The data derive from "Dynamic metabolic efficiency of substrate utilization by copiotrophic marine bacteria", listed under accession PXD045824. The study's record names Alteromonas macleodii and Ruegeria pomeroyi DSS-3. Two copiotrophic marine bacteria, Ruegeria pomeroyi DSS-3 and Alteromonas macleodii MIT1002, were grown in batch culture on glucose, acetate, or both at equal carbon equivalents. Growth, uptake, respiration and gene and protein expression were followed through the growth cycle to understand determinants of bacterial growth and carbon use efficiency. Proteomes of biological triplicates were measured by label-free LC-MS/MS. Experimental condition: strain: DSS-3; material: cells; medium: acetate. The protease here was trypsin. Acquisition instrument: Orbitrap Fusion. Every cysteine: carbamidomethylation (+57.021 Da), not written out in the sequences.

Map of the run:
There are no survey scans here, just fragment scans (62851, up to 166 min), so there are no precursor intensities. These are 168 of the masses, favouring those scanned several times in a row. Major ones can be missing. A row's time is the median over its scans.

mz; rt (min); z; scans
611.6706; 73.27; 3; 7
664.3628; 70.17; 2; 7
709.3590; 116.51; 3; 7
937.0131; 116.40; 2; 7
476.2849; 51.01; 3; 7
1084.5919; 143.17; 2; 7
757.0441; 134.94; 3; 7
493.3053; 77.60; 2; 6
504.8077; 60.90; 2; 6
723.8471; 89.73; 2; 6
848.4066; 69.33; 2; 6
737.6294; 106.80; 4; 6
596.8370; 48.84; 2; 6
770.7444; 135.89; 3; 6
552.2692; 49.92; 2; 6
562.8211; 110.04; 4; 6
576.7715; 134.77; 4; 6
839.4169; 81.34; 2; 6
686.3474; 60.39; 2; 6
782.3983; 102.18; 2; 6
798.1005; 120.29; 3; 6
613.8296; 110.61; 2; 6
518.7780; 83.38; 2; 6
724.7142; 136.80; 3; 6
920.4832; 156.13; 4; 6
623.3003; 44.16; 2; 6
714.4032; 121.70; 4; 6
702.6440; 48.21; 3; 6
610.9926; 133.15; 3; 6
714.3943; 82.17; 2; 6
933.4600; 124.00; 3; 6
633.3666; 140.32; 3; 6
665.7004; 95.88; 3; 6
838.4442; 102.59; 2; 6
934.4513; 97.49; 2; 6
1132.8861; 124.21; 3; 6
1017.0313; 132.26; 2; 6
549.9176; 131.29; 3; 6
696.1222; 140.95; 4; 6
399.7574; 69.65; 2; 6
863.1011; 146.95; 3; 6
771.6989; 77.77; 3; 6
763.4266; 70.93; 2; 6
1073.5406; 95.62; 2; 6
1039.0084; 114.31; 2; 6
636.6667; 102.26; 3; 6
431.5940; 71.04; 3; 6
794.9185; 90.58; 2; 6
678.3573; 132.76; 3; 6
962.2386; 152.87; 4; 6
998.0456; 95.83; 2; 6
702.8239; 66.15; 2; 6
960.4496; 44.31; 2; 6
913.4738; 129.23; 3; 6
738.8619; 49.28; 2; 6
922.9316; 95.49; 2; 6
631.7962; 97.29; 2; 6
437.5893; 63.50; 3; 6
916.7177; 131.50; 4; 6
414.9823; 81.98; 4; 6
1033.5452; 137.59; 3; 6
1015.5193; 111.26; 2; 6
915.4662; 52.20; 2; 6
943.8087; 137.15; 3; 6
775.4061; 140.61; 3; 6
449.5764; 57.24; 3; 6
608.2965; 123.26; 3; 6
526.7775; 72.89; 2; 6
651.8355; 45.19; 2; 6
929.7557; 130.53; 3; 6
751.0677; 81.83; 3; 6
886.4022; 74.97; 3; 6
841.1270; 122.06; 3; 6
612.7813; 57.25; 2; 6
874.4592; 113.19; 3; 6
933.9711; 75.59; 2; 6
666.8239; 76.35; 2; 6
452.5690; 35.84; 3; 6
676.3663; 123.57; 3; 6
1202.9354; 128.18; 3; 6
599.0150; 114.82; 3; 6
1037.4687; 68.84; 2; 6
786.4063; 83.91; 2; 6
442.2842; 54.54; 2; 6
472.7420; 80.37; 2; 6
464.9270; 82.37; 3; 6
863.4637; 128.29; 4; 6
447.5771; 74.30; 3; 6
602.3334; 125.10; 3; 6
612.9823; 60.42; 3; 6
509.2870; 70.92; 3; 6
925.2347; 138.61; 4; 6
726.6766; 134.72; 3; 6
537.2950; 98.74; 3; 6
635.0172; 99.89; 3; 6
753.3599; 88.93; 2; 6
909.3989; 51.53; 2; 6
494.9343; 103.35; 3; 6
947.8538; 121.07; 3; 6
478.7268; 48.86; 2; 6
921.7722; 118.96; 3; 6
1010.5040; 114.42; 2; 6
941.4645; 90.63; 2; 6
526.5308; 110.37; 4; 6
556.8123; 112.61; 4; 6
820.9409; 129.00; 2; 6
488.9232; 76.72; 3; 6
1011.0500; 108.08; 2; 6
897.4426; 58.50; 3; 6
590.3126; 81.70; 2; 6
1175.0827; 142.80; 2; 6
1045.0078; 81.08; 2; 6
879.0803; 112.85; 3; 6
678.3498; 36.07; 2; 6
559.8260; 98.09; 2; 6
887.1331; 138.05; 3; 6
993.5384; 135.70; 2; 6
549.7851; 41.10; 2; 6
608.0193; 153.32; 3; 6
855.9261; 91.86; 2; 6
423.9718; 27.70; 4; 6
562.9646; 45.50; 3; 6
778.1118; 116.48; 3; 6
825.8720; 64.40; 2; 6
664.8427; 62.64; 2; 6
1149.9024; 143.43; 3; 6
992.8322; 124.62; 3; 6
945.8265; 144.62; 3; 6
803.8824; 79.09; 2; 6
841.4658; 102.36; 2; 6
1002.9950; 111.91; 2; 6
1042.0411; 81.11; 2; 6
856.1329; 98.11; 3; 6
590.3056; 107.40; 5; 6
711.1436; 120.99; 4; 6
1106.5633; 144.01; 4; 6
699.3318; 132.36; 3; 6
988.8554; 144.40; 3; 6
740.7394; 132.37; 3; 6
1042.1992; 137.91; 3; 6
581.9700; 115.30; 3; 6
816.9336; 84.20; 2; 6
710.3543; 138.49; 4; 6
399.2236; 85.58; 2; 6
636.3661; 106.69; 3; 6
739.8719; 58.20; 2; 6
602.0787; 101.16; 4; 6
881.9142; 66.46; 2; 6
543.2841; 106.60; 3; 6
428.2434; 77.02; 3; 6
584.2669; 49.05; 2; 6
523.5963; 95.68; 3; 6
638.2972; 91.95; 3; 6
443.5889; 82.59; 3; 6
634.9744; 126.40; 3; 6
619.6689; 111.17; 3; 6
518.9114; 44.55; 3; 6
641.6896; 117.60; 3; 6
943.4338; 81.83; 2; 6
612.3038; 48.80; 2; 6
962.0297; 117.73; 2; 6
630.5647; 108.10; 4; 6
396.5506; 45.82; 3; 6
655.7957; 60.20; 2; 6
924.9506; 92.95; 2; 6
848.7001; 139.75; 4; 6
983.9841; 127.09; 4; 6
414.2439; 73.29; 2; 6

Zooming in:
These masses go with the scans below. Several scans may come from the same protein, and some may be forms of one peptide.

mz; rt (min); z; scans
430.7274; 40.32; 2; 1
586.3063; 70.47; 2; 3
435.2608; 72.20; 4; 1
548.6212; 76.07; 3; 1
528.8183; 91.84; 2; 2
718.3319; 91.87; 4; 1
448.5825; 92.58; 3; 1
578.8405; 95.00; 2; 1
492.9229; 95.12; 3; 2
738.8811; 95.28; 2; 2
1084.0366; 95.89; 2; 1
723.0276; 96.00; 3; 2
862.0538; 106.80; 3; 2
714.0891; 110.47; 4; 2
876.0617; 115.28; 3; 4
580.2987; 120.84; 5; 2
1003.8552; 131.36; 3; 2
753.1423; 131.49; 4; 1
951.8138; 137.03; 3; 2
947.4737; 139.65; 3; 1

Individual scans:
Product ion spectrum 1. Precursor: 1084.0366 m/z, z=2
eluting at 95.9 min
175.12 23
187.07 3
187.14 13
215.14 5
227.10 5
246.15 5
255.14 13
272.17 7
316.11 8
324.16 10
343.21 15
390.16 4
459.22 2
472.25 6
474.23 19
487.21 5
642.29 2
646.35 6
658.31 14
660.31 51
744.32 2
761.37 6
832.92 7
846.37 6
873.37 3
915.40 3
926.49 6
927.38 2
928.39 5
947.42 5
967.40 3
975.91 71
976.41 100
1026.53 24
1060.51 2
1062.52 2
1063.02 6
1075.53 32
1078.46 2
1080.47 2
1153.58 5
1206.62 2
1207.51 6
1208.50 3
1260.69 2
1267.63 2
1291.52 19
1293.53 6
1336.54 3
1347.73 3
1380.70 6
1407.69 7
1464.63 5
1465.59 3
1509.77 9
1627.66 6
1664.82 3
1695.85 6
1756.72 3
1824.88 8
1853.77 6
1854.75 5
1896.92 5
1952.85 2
Matched peaks: {"parent-NH3^2": 1075.53, "y18^2": 1026.53, "y1": 175.12, "y3": 343.21, "y6": 658.31, "y2-NH3": 255.14, "b13": 1509.77, "b3": 316.11, "b16": 1824.88, "y2": 272.17, "y16^2": 926.49, "y4": 472.25, "y8": 915.40, "b2": 187.07}
Rank 1: DAEVNQILNRVQEGEEAPR
Chance of being right: 99%
Probably co-isolated: TIPPEYQEEMTADWPSDR/2 at m/z 1082.98, with b2 215.14, y4 474.23, y5 660.31, y7 846.37, y8 947.42, y9 1078.46, y10 1207.51, y11 1336.54, y13 1627.66, y15 1853.77

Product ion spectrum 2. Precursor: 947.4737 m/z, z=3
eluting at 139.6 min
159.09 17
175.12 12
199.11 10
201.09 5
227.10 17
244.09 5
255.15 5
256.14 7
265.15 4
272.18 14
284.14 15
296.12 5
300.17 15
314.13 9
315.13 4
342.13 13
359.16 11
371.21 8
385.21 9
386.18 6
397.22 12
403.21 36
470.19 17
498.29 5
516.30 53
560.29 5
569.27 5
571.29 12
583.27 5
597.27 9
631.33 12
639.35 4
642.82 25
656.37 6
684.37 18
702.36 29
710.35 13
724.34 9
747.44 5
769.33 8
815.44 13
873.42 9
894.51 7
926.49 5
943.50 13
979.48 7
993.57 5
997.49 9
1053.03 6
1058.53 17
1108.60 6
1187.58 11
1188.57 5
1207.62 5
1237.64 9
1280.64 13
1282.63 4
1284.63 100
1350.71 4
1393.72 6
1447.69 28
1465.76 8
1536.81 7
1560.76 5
Matched peaks: {"y11": 1284.63, "y4": 516.30, "y3": 403.21, "y6": 702.36, "y12": 1447.69, "y11^2": 642.82, "b6": 684.37, "int PEDQ": 470.19, "y9": 1058.53, "imm W": 159.09, "int PE": 227.10, "int PW": 284.14, "b2": 300.17, "a2": 272.18, "y8": 943.50, "int PESPWL": 710.35, "int PED": 342.13, "y7": 815.44, "b11": 1280.64, "y5": 631.33, "b5": 571.29, "y1": 175.12, "int PWL": 397.22, "y10": 1187.58, "int PE-CO": 199.11, "y12^2": 724.34, "int PES": 314.13, "int PESPW": 597.27, "b9": 997.49, "int LAAE": 385.21, "b3": 371.21, "int PW-CO": 256.14, "b9-H2O": 979.48, "a6": 656.37, "y3-NH3": 386.18, "b12": 1393.72, "y4-H2O": 498.29, "int PEDQI": 583.27, "y8-NH3": 926.49, "int DQ": 244.09, "y13": 1560.76, "int PES-H2O": 296.12, "int AE": 201.09, "int PWLY": 560.29}
Rank 1: WLAAELPESPWLYPEDQIADLPMR
Chance of being right: 99%

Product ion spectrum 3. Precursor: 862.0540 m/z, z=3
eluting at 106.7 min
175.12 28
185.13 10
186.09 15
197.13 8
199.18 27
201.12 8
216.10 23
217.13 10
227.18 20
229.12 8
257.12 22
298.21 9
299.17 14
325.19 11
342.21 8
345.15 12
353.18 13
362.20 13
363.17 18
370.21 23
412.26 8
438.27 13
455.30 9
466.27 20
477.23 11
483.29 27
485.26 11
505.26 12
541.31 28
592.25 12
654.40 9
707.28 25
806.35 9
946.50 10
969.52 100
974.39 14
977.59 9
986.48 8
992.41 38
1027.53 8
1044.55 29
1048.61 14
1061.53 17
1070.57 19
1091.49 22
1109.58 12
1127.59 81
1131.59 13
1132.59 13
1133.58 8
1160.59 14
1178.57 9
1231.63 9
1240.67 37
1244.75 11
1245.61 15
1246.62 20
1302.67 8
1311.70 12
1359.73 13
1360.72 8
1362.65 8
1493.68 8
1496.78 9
Matched peaks: {"y9": 992.41, "y6": 707.28, "y10": 1091.49, "y3": 362.20, "y5": 592.25, "y4": 477.23, "y7": 806.35, "b14": 1493.68, "b9": 986.48}
Rank 1: VKVNDGPFEGFDGMVEGVDDDSQK
Chance of being right: 90%
Probably co-isolated: NTFLNSPTLLDAQMR/2 at m/z 860.94, with y1 175.12, b2 216.10, b3 363.17, y4 505.26, y9 1044.55, y10 1131.59

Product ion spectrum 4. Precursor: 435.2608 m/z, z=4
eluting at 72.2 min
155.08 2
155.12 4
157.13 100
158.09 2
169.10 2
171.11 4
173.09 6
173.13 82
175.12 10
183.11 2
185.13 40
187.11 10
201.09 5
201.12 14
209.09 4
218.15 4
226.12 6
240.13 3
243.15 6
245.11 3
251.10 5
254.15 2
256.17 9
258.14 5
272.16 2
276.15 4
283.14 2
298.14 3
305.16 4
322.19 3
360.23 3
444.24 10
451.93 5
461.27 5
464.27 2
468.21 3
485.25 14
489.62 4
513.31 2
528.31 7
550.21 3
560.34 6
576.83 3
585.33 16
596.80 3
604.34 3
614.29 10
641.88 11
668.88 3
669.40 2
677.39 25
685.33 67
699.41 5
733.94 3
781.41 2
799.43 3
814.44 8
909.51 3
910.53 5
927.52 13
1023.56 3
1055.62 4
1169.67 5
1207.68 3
Matched peaks: {"a2": 173.13, "y12^2": 677.39, "y10^2": 585.33, "b2": 201.12, "y8": 927.52, "y11^2": 641.88, "y4": 444.24, "y7": 814.44, "y9^2": 528.31, "y2-H2O": 258.14, "y10": 1169.67, "y6": 699.41, "y12^3": 451.93, "y2": 276.15, "y13^3": 489.62, "y9": 1055.62, "y12-NH3^2": 668.88, "int PAE": 298.14, "y13^2": 733.94, "y10-NH3^2": 576.83, "y8-H2O": 909.51, "y8^2": 464.27, "b3": 272.16, "y14^3": 513.31, "b2-H2O": 183.11, "b3-H2O": 254.15}
Rank 1: TVALAINKIDRVPAEK
Chance of being right: 99%
Probably co-isolated: AIAEYFR/2 at m/z 435.23, with y1 175.12, b2 185.13, b3 256.17, y2 322.19, y3 485.25, y4 614.29, y5 685.33

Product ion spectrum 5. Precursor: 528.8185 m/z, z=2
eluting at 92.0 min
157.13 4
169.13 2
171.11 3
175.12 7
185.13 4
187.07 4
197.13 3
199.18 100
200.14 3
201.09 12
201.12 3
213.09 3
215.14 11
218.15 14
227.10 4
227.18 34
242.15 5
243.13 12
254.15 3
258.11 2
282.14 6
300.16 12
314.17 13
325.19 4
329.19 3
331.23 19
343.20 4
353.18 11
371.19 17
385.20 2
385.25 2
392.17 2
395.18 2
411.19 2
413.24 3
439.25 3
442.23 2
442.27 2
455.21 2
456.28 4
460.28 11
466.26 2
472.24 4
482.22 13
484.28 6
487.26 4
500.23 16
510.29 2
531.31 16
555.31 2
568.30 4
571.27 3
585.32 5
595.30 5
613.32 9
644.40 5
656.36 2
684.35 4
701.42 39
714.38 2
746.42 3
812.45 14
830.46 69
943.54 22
Matched peaks: {"a2": 199.18, "y8": 830.46, "y7": 701.42, "b2": 227.18, "y9": 943.54, "y3": 331.23, "int EGLA": 371.19, "y5": 531.31, "y2": 218.15, "y8-H2O": 812.45, "int LAE": 314.17, "int LEG": 300.16, "int AE": 201.09, "int LE": 243.13, "y4": 460.28, "int LE-CO": 215.14, "int LEG-H2O": 282.14, "int GLA": 242.15, "y6": 644.40, "int LA": 185.13, "int EG": 187.07, "int LA-CO": 157.13, "y2-NH3": 201.12, "int GL": 171.11, "b4": 413.24, "y2-H2O": 200.14, "y4-H2O": 442.27}
Rank 1: ILEGLAEIAK
Chance of being right: 99%

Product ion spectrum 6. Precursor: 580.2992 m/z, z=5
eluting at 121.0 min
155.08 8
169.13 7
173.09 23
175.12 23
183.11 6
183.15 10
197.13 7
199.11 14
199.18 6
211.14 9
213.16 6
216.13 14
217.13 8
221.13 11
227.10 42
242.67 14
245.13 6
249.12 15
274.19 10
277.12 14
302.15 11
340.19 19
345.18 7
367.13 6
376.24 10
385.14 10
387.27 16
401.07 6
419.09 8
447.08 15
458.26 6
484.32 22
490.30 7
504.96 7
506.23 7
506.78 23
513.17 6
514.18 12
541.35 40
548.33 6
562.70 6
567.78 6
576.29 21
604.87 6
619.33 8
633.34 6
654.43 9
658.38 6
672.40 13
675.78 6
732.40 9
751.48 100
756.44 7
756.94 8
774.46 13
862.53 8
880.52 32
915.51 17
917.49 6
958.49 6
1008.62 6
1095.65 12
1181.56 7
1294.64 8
Matched peaks: nothing assigned
Rank 1: no reliable match

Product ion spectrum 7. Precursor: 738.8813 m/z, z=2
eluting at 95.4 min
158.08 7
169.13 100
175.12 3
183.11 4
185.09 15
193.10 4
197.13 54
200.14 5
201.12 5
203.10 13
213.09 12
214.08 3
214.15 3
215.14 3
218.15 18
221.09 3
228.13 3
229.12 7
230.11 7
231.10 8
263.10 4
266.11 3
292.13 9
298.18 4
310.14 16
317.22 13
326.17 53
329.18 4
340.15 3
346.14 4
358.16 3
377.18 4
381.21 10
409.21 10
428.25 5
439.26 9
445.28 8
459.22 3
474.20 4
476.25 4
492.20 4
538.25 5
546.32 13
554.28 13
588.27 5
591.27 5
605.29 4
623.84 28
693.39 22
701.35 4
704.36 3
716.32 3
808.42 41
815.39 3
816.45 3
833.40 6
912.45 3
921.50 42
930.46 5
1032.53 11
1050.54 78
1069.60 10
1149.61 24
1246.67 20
Matched peaks: {"int PV-CO": 169.13, "y9": 1050.54, "int PV": 197.13, "int PVE": 326.17, "y8": 921.50, "y7": 808.42, "y11^2": 623.84, "y10": 1149.61, "y6": 693.39, "y11": 1246.67, "y2": 218.15, "b3-H2O": 310.14, "a2": 203.10, "y5": 546.32, "y3": 317.22, "int PVELD": 554.28, "b2-H2O": 213.09, "y9-H2O": 1032.53, "b4-H2O": 409.21, "int PVEL": 439.26, "b2": 231.10, "y4": 445.28, "int VE": 229.12, "int TQ": 230.11, "y2-H2O": 200.14, "y2-NH3": 201.12, "b5-H2O": 538.25, "y4-NH3": 428.25, "int TPV": 298.18, "int FTQV": 476.25, "int FTQ": 377.18, "int TQV": 329.18, "int PVELDF": 701.35, "int DF": 263.10, "int ELD-H2O": 340.15, "int ELD": 358.16, "int QV": 228.13}
Rank 1: ETPVELDFTQVAK
Chance of being right: 99%

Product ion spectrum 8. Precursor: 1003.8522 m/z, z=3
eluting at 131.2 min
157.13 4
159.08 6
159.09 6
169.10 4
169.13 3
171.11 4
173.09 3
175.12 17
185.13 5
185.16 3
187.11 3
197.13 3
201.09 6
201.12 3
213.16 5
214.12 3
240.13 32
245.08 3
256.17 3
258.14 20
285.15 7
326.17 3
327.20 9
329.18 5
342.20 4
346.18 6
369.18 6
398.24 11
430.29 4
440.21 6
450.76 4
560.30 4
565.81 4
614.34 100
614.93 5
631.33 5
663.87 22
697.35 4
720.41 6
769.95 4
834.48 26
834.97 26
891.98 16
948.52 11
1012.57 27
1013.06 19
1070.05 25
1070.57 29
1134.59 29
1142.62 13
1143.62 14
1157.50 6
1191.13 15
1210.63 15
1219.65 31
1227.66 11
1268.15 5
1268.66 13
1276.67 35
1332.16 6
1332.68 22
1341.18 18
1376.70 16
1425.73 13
Matched peaks: {"y10^2": 614.34, "y22^2": 1276.67, "b3-H2O": 240.13, "y21^2": 1219.65, "y19^2": 1134.59, "y17^2": 1012.57, "y14^2": 834.48, "y18^2": 1070.05, "y11^2": 663.87, "y23-NH3^2": 1332.68, "b3": 258.14, "y23^2": 1341.18, "y1": 175.12, "y24^2": 1376.70, "y15^2": 891.98, "y10-NH3": 1210.63, "y20^2": 1191.13, "y22-NH3^2 isotope": 1268.66, "y16^2": 948.52, "y10": 1227.66, "int NGL": 285.15, "int AE": 201.09, "b5-H2O": 440.21, "b2": 159.08, "y23-H2O^2": 1332.16, "y12^2": 720.41, "b4": 329.18, "int VL": 213.16, "y22-NH3^2": 1268.15, "y13^2": 769.95, "y7^2": 450.76, "int VA": 171.11, "y3": 430.29, "int SV-H2O": 169.10, "y9^2": 565.81, "int EVL": 342.20, "int VP": 197.13, "int SV": 187.11, "int ED": 245.08, "int VP-CO": 169.13, "int AE-CO": 173.09, "int VL-CO": 185.16}
Rank 1: ASVAENGLEDQIDEVLVPTEEVIEVRR
Chance of being right: 99%

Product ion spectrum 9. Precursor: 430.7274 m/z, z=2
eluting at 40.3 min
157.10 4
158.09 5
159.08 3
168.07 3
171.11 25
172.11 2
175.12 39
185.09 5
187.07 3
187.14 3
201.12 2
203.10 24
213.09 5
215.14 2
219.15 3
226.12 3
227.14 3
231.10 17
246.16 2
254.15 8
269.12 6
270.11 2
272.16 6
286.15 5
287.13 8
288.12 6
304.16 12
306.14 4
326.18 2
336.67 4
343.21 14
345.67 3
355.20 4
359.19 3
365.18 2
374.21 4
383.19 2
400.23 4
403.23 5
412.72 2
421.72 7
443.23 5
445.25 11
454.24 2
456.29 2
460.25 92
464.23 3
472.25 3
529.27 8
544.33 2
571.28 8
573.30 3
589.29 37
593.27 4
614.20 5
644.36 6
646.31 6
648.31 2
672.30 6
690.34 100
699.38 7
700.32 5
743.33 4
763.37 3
Matched peaks: {"y6": 690.34, "y4": 460.25, "y1": 175.12, "y5": 589.29, "b2": 171.11, "int TE-CO": 203.10, "int TE": 231.10, "y2": 304.16, "y5-H2O": 571.28, "y2-NH3": 287.13, "b3-H2O": 254.15, "parent-H2O^2": 421.72, "b3": 272.16, "int TEG": 288.12, "y3": 403.23, "int TE-H2O": 213.09, "y4-NH3": 443.23, "y1-NH3": 158.09, "y2-H2O": 286.15, "y6-H2O^2": 336.67, "int GV": 157.10, "int EG": 187.07, "int IT-CO": 187.14, "int EG-CO": 159.08, "y6^2": 345.67, "int IT": 215.14, "b4-H2O": 383.19, "int TEG-H2O": 270.11}
Rank 1: GITEGVER
Chance of being right: 99%

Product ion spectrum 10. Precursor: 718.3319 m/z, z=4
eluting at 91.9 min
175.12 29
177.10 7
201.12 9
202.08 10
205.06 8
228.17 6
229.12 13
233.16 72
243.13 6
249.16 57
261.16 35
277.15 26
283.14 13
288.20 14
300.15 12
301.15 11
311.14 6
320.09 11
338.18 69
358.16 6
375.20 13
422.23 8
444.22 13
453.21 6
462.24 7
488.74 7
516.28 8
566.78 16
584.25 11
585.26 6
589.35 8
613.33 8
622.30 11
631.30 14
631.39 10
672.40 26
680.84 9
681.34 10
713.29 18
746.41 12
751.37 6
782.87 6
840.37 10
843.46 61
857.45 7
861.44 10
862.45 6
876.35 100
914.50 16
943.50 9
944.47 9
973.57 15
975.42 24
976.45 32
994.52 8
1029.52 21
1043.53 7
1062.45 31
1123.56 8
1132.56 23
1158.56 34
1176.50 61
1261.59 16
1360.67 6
Matched peaks: {"b20^2": 1062.45, "y1": 175.12, "y10": 1132.56, "y11": 1261.59, "y10^2": 566.78, "y2": 288.20, "y11^2": 631.30, "y6": 746.41, "int DGM[+15.9949]": 320.09, "y11-H2O^2": 622.30, "y12^2 isotope": 681.34, "y7": 861.44, "y5": 631.39, "y15^2": 840.37, "y12^2": 680.84, "b6": 613.33, "b8": 857.45, "y8^2": 488.74, "b10": 1043.53, "b2": 228.17, "y14^2": 782.87, "y12": 1360.67}
Rank 1: VKVNDGPFEGFDGM[+15.9949]VEGVDDDSQKLR selected as M+1
Chance of being right: 85%

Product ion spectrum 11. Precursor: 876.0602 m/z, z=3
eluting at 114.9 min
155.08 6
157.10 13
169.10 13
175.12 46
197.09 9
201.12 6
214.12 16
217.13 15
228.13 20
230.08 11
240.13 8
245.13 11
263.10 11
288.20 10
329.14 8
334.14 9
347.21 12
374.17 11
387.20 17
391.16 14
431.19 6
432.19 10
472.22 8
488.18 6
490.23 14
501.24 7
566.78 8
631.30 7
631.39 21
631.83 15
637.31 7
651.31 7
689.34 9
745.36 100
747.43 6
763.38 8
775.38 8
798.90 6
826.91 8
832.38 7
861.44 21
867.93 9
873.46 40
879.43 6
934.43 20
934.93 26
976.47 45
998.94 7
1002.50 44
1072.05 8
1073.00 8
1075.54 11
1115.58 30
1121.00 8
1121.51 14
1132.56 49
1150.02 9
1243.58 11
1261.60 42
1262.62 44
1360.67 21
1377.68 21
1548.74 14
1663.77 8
Matched peaks: {"y10": 1132.56, "y1": 175.12, "y8": 976.47, "y11": 1261.60, "y17^2 isotope": 934.93, "y5": 631.39, "y12": 1360.67, "y7": 861.44, "y17^2": 934.43, "b2": 214.12, "y20^2 isotope": 1121.51, "y14": 1548.74, "int PFE": 374.17, "y11-H2O": 1243.58, "y9": 1075.54, "y2": 288.20, "b2-NH3": 197.09, "int FEG": 334.14, "y15": 1663.77, "b3": 329.14, "y10^2": 566.78, "y20^2": 1121.00, "y18^2": 998.94, "y11^2": 631.30, "y15^2": 832.38, "int GPFE": 431.19}
Rank 1: VNDGPFEGFDGMVEGVDDDSQKLR
Chance of being right: 99%

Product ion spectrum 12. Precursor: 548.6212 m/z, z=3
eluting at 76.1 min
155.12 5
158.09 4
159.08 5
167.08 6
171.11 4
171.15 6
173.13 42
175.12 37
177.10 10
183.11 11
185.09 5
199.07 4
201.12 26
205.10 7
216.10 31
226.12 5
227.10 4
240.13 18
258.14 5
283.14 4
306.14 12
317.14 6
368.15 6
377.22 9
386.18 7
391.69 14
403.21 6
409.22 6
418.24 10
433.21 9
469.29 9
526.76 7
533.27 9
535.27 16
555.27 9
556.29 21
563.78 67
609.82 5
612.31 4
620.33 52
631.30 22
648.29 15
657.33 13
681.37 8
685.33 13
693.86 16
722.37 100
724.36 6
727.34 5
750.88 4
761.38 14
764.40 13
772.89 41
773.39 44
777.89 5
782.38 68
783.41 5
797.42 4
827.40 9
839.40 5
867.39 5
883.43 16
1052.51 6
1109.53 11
Matched peaks: {"y13^2": 722.37, "y10^2": 563.78, "y11^2": 620.33, "y14^2 isotope": 773.39, "a2": 173.13, "y14^2": 772.89, "y1": 175.12, "b2": 201.12, "y5": 631.30, "b3-H2O": 240.13, "y12^2": 693.86, "y9^2": 535.27, "int TGF": 306.14, "y10-NH3": 1109.53, "b2-H2O": 183.11, "int GF-CO": 177.10, "y7-NH3": 827.40, "y10-NH3^2": 555.27, "int GF": 205.10, "y9-NH3^2": 526.76, "y3-NH3": 386.18, "y3": 403.21, "y9-NH3": 1052.51, "int TG": 159.08, "b8-NH3": 783.41, "int PQ": 226.12, "b3": 258.14, "int GPQ": 283.14, "y1-NH3": 158.09, "int LG": 171.11}
Rank 1: VTGFLGPQGRPMPMR
Chance of being right: 99%

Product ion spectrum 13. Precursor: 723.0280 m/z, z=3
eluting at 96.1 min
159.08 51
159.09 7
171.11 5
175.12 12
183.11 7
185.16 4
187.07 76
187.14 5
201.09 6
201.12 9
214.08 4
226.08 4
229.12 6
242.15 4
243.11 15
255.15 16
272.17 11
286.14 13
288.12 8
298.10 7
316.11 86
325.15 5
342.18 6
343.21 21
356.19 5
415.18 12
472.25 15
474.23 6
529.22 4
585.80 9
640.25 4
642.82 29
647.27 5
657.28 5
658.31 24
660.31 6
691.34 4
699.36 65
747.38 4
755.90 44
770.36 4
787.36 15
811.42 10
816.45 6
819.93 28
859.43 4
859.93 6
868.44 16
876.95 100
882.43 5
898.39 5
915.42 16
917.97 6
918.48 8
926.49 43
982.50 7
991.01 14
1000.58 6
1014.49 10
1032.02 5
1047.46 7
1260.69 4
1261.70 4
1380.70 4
The same neutral mass as scan 1, at another charge and at about the same time. The peaks in common include scan 1's b3, y1, y2, y3, y4, y6, y8 and y16^2.
Matched peaks: {"y15^2": 876.95, "b3": 316.11, "b2": 187.07, "y12^2": 699.36, "a2": 159.08, "y13^2": 755.90, "y16^2": 926.49, "y11^2": 642.82, "y14^2": 819.93, "y6": 658.31, "y3": 343.21, "y2-NH3": 255.15, "y8": 915.42, "y15-NH3^2": 868.44, "y7": 787.36, "int NQ": 243.11, "y4": 472.25, "y17^2": 991.01, "y1": 175.12, "b4": 415.18, "y2": 272.17, "y9": 1014.49, "y14-NH3^2": 811.42, "int EV-CO": 201.12, "y10^2": 585.80, "y16-NH3^2 isotope": 918.48, "a3": 288.12, "y17-NH3^2": 982.50, "b3-H2O": 298.10, "int VNQ": 342.18, "int AE": 201.09, "y16-NH3^2": 917.97, "int EV": 229.12, "b6": 657.28, "int NQI": 356.19, "y8-NH3": 898.39, "y13-NH3^2": 747.38, "int QI": 242.15, "b7": 770.36, "b5": 529.22, "b6-NH3": 640.25}
Rank 1: DAEVNQILNRVQEGEEAPR
Chance of being right: 99%

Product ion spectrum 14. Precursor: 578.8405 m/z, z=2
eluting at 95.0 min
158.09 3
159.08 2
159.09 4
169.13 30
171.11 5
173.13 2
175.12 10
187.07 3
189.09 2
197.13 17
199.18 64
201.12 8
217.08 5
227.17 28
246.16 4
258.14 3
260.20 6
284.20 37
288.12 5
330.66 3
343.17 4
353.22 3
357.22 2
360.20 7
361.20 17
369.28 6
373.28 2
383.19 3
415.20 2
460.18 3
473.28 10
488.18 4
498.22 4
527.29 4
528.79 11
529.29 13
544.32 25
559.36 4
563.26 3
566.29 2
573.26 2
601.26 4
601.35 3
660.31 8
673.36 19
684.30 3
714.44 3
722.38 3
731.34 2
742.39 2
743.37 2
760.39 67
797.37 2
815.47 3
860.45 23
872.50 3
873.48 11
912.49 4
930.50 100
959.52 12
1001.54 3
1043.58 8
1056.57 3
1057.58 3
Matched peaks: {"y9": 930.50, "y7": 760.39, "a2": 199.18, "b3": 284.20, "b2": 227.17, "y5": 544.32, "y6": 673.36, "y8": 873.48, "y1": 175.12, "y4": 473.28, "y10": 1043.58, "int LS": 201.12, "y3": 360.20, "int SE": 217.08, "int LG": 171.11, "int SEA": 288.12, "y5-NH3": 527.29, "y9-H2O": 912.49, "y3-NH3": 343.17, "y2": 246.16, "y1-NH3": 158.09, "int GLS": 258.14, "y7-H2O": 742.39, "int LS-CO": 173.13, "y7-NH3": 743.37, "int SE-CO": 189.09}
Rank 1: LLGLSEALNAR
Chance of being right: 90%
Probably co-isolated: VPVGEDWIIK/2 at m/z 578.32, with b2 197.13, y2 260.20, b4 353.22, y3 373.28, y4 559.36, y7 860.45, y8 959.52, y9 1056.57

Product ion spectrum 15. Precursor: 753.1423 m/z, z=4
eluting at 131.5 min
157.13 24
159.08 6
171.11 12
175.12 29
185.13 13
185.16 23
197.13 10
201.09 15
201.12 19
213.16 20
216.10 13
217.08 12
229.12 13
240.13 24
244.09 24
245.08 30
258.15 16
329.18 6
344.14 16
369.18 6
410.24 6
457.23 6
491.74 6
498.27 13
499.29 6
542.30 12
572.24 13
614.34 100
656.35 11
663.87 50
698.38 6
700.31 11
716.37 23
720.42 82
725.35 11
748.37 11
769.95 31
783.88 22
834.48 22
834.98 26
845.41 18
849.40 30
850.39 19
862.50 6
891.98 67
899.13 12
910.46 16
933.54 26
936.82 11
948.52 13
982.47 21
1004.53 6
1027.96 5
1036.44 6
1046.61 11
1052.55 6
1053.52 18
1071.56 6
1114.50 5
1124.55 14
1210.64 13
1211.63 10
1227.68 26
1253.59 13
Same neutral mass as scan 8, in a different charge state and at about the same time. The peaks in common include that scan's y10, y10^2, y11^2, y12^2, y13^2, y14^2, y15^2 and y16^2.
Matched peaks: {"y10^2": 614.34, "y12^2": 720.42, "y15^2": 891.98, "y11^2": 663.87, "y13^2": 769.95, "int ED": 245.08, "y1": 175.12, "y14^2 isotope": 834.98, "y10": 1227.68, "int EN": 244.09, "b3-H2O": 240.13, "y14^2": 834.48, "int ID-CO": 201.12, "b3": 258.15, "int DEV": 344.14, "int AE": 201.09, "int ID": 229.12, "y10-NH3": 1210.64, "int EN-CO": 216.10, "y16^2": 948.52, "int ED-CO": 217.08, "int VA": 171.11, "y4-NH3": 542.30, "b8-NH3": 725.35, "int VP": 197.13, "b4": 329.18, "int IDEV": 457.23, "b2": 159.08, "b11": 1114.50}
Rank 1: ASVAENGLEDQIDEVLVPTEEVIEVRR
Chance of being right: 90%
Probably co-isolated: IVNTAPMDLDQIMAEIEAAHEAGQDVAR/4 at m/z 752.87, with b2 213.16, b5 499.29, y7 716.37, y8 845.41, y9 982.47, y11 1124.55, y12 1253.59

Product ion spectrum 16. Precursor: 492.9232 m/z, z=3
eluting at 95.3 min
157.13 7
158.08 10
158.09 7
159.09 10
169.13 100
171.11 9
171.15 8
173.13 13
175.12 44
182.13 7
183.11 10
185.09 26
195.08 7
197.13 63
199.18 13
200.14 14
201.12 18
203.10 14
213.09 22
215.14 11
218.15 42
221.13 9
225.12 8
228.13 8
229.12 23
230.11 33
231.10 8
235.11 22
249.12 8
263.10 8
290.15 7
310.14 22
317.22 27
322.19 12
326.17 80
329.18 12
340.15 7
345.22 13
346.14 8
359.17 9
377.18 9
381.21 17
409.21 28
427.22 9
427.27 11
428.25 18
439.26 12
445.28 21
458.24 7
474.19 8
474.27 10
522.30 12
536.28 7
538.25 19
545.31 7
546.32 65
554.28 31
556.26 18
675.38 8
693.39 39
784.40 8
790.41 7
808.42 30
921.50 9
Same neutral mass as scan 7, in a different charge state and at about the same time. Shared peaks include that scan's b2, y2, y3, y4, y5, y6, y7 and y8.
Matched peaks: {"int PVE": 326.17, "y5": 546.32, "y2": 218.15, "y6": 693.39, "int PVELD": 554.28, "y7": 808.42, "b4-H2O": 409.21, "y3": 317.22, "b2-H2O": 213.09, "b3-H2O": 310.14, "y4": 445.28, "b5-H2O": 538.25, "y2-NH3": 201.12, "y4-NH3": 428.25, "b5": 556.26, "a2": 203.10, "y2-H2O": 200.14, "int TQV": 329.18, "y4-H2O": 427.27, "b4": 427.22, "y8": 921.50, "int FTQ-H2O": 359.17, "int FTQ": 377.18, "b2": 231.10, "y6-H2O": 675.38, "y7-H2O": 790.41}
Rank 1: ETPVELDFTQVAK
Chance of being right: 99%

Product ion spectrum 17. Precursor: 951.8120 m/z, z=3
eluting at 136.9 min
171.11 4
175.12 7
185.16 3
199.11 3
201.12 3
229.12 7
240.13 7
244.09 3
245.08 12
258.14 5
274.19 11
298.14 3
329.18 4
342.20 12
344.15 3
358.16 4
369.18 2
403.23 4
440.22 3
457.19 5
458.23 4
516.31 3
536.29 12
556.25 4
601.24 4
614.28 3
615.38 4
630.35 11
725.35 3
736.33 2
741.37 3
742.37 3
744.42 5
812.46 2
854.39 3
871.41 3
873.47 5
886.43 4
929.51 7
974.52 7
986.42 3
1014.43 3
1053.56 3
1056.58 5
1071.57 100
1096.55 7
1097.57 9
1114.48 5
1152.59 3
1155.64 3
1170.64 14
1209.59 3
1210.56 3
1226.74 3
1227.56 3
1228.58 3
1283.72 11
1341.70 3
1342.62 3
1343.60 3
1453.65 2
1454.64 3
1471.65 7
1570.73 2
Compared with scan 8, the neutral mass is about 156.12 Da lighter. The peaks in common include that scan's b3, b4 and y1. Moved by the same mass, divided by the ion's charge: that scan's y10^2 to 536.29 (y9^2 here).
Matched peaks: {"y9": 1071.57, "y10": 1170.64, "int EVL": 342.20, "y9^2": 536.29, "int ED": 245.08, "y11": 1283.72, "y2": 274.19, "b3-H2O": 240.13, "b14": 1471.65, "y1": 175.12, "int ID": 229.12, "y8": 974.52, "y7": 873.47, "y6": 744.42, "b3": 258.14, "b4": 329.18, "b5": 458.23, "y5": 615.38, "int LED": 358.16, "int VA": 171.11, "y3": 403.23, "b13": 1342.62, "y9-H2O": 1053.56, "int PT": 199.11, "b5-H2O": 440.22, "int EN": 244.09, "b8": 742.37, "y4": 516.31, "int DEV": 344.15, "b12-NH3": 1210.56, "b14-H2O isotope": 1454.64, "int ID-CO": 201.12, "b9-NH3": 854.39, "b8-NH3": 725.35, "b14-H2O": 1453.65, "b15": 1570.73}
Rank 1: ASVAENGLEDQIDEVLVPTEEVIEVR
Chance of being right: 99%

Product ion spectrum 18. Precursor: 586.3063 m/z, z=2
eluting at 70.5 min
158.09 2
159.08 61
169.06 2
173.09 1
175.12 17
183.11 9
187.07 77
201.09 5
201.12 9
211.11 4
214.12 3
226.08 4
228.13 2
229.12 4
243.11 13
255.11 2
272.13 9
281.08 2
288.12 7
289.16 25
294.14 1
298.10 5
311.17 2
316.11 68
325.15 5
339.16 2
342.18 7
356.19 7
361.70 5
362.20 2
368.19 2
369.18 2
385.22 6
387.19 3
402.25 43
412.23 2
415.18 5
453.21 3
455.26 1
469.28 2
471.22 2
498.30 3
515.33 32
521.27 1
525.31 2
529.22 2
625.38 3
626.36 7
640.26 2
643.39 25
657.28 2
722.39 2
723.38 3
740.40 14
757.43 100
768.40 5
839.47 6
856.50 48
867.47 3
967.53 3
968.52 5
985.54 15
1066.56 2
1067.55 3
Compared with scan 1, this peptide measures about 995.46 Da lighter. Recurring here: scan 1's b2, b3 and y1.
Matched peaks: {"y6": 757.43, "b2": 187.07, "b3": 316.11, "a2": 159.08, "y7": 856.50, "y3": 402.25, "y4": 515.33, "y2": 289.16, "y5": 643.39, "y1": 175.12, "y8": 985.54, "y6-NH3": 740.40, "int NQ": 243.11, "y2-NH3": 272.13, "int EV-CO": 201.12, "int NQI": 356.19, "a3": 288.12, "int VNQ": 342.18, "y5-NH3": 626.36, "y7-NH3": 839.47, "y3-NH3": 385.22, "int AE": 201.09, "y8-NH3": 968.52, "b4": 415.18, "b3-H2O": 298.10, "int EV": 229.12, "int EV-H2O": 211.11, "y8-H2O": 967.53, "int VN": 214.12, "y4-NH3": 498.30, "a4": 387.19, "b2-H2O": 169.06, "y1-NH3": 158.09, "b6": 657.28, "b6-NH3": 640.26, "int LN": 228.13, "int NQIL": 469.28, "b5": 529.22, "int EVNQ": 471.22, "int VNQI": 455.26, "int AE-CO": 173.09}
Rank 1: DAEVNQILNR
Chance of being right: 99%

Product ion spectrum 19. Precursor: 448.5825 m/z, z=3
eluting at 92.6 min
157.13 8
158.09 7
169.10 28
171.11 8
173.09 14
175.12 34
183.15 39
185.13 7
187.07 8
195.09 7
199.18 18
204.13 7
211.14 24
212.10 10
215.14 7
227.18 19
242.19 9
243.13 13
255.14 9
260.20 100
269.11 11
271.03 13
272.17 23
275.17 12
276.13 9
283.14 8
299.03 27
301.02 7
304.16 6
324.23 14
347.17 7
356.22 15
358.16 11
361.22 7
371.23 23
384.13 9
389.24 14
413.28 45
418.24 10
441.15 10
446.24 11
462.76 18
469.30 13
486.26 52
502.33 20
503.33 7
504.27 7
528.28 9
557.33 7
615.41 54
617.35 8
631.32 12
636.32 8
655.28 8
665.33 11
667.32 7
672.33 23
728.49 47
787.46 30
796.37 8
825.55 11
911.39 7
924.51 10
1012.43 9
Matched peaks: {"y5": 486.26, "y7": 672.33, "y3": 275.17, "b5": 446.24, "a5": 418.24, "b3": 276.13, "y2": 204.13}
Rank 1: AGFVALIGEPNAGK
Chance of being right: 90%

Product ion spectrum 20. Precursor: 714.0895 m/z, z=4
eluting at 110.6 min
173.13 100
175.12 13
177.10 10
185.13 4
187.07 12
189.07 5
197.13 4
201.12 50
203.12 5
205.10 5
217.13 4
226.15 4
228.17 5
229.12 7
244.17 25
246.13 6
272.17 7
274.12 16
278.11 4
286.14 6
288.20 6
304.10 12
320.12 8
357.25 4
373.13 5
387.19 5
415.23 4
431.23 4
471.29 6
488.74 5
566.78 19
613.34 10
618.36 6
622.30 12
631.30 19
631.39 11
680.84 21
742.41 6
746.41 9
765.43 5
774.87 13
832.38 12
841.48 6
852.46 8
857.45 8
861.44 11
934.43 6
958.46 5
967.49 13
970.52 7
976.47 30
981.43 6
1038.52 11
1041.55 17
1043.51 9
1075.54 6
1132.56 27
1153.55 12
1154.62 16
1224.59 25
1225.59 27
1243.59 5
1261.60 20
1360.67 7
Relative to scan 11, this peptide measures about 227.17 Da heavier. The peaks in common include scan 11's y9, y10, y10^2, y11, y11^2, y12, y15^2 and y17^2.
Matched peaks: {"y8": 976.47, "y10": 1132.56, "y12^2": 680.84, "y11": 1261.60, "y11^2": 631.30, "y10^2": 566.78, "y1": 175.12, "y14^2": 774.87, "int DGM": 304.10, "y11-H2O^2": 622.30, "y15^2": 832.38, "y7": 861.44, "y5": 631.39, "b6": 613.34, "y6": 746.41, "b10": 1043.51, "int GFD": 320.12, "b8": 857.45, "y12": 1360.67, "y2": 288.20, "y9": 1075.54, "int VEG": 286.14, "y17^2": 934.43, "y8^2": 488.74, "y11-H2O": 1243.59, "y8-H2O": 958.46, "b2": 228.17}
Rank 1: VKVNDGPFEGFDGMVEGVDDDSQKLR
Chance of being right: 99%
Probably co-isolated: SIADADSFFNLPK/2 at m/z 712.86, with b2 201.12, y2 244.17, y3 357.25, y4 471.29, y5 618.36, y6 765.43, y7 852.46, y8 967.49, y9 1038.52, y10 1153.55, y11 1224.59

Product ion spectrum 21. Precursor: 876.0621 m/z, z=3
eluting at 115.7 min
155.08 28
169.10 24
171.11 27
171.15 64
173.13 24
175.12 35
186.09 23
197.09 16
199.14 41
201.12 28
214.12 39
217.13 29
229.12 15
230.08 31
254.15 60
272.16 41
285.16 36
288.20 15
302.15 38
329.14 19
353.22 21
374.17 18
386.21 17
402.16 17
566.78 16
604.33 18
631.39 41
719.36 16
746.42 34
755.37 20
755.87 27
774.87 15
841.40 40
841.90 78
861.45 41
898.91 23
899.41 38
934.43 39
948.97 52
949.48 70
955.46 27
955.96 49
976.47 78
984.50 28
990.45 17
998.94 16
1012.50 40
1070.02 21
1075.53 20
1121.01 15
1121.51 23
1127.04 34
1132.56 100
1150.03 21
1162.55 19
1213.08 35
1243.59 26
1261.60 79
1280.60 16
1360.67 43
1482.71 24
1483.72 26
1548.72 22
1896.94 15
The same precursor as scan 11. Shared peaks include scan 11's y10, y10^2, y11, y12, y14, y17^2, y18^2 and y20^2.
Matched peaks: {"y10": 1132.56, "y11": 1261.60, "y8": 976.47, "y12": 1360.67, "y7": 861.45, "y5": 631.39, "y17^2": 934.43, "b2": 214.12, "int GPF": 302.15, "y1": 175.12, "y6": 746.42, "y11-H2O": 1243.59, "y20^2 isotope": 1121.51, "y14": 1548.72, "y9": 1075.53, "b3": 329.14, "int PFE": 374.17, "y18^2": 998.94, "y10^2": 566.78, "b2-NH3": 197.09, "y20^2": 1121.01, "y14^2": 774.87, "y2": 288.20}
Rank 1: VNDGPFEGFDGMVEGVDDDSQKLR
Chance of being right: 99%

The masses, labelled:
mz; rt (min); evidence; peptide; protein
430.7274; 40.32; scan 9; GITEGVER; era
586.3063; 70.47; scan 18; DAEVNQILNR; nusG
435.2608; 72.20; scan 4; TVALAINKIDRVPAEK; era
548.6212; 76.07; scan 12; VTGFLGPQGRPMPMR; nusG
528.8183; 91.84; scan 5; ILEGLAEIAK; era
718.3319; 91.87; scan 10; VKVNDGPFEGFDGM[+15.9949]VEGVDDDSQKLR selected as M+1; nusG
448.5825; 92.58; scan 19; AGFVALIGEPNAGK; era
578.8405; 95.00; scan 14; LLGLSEALNAR; era
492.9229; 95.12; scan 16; ETPVELDFTQVAK; nusG
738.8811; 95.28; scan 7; ETPVELDFTQVAK; nusG
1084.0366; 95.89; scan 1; DAEVNQILNRVQEGEEAPR; nusG
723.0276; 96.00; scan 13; DAEVNQILNRVQEGEEAPR; nusG
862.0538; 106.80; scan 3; VKVNDGPFEGFDGMVEGVDDDSQK; nusG
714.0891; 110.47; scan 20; VKVNDGPFEGFDGMVEGVDDDSQKLR; nusG
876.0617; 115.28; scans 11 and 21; VNDGPFEGFDGMVEGVDDDSQKLR; nusG
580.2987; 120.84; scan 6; unknown; -
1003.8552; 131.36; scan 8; ASVAENGLEDQIDEVLVPTEEVIEVRR; nusG
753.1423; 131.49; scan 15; ASVAENGLEDQIDEVLVPTEEVIEVRR; nusG
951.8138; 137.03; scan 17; ASVAENGLEDQIDEVLVPTEEVIEVR; nusG
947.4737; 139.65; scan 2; WLAAELPESPWLYPEDQIADLPMR; era

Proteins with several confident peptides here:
- Scans 1, 3, 7, 8, 10, 11, 12, 13, 15, 16, 17, 18, 20 and 21: 9 peptides of Transcription termination/antitermination protein NusG (nusG, Q5LMP7). These scans cover residues 24-50, 85-118, 129-154 and 163-175 of its 177 residues.
- Scans 2, 4, 5, 9, 14 and 19: 6 peptides of GTPase Era (era, Q5LVK9). These scans cover residues 5-18, 97-114, 117-143 and 166-189 of its 301 residues.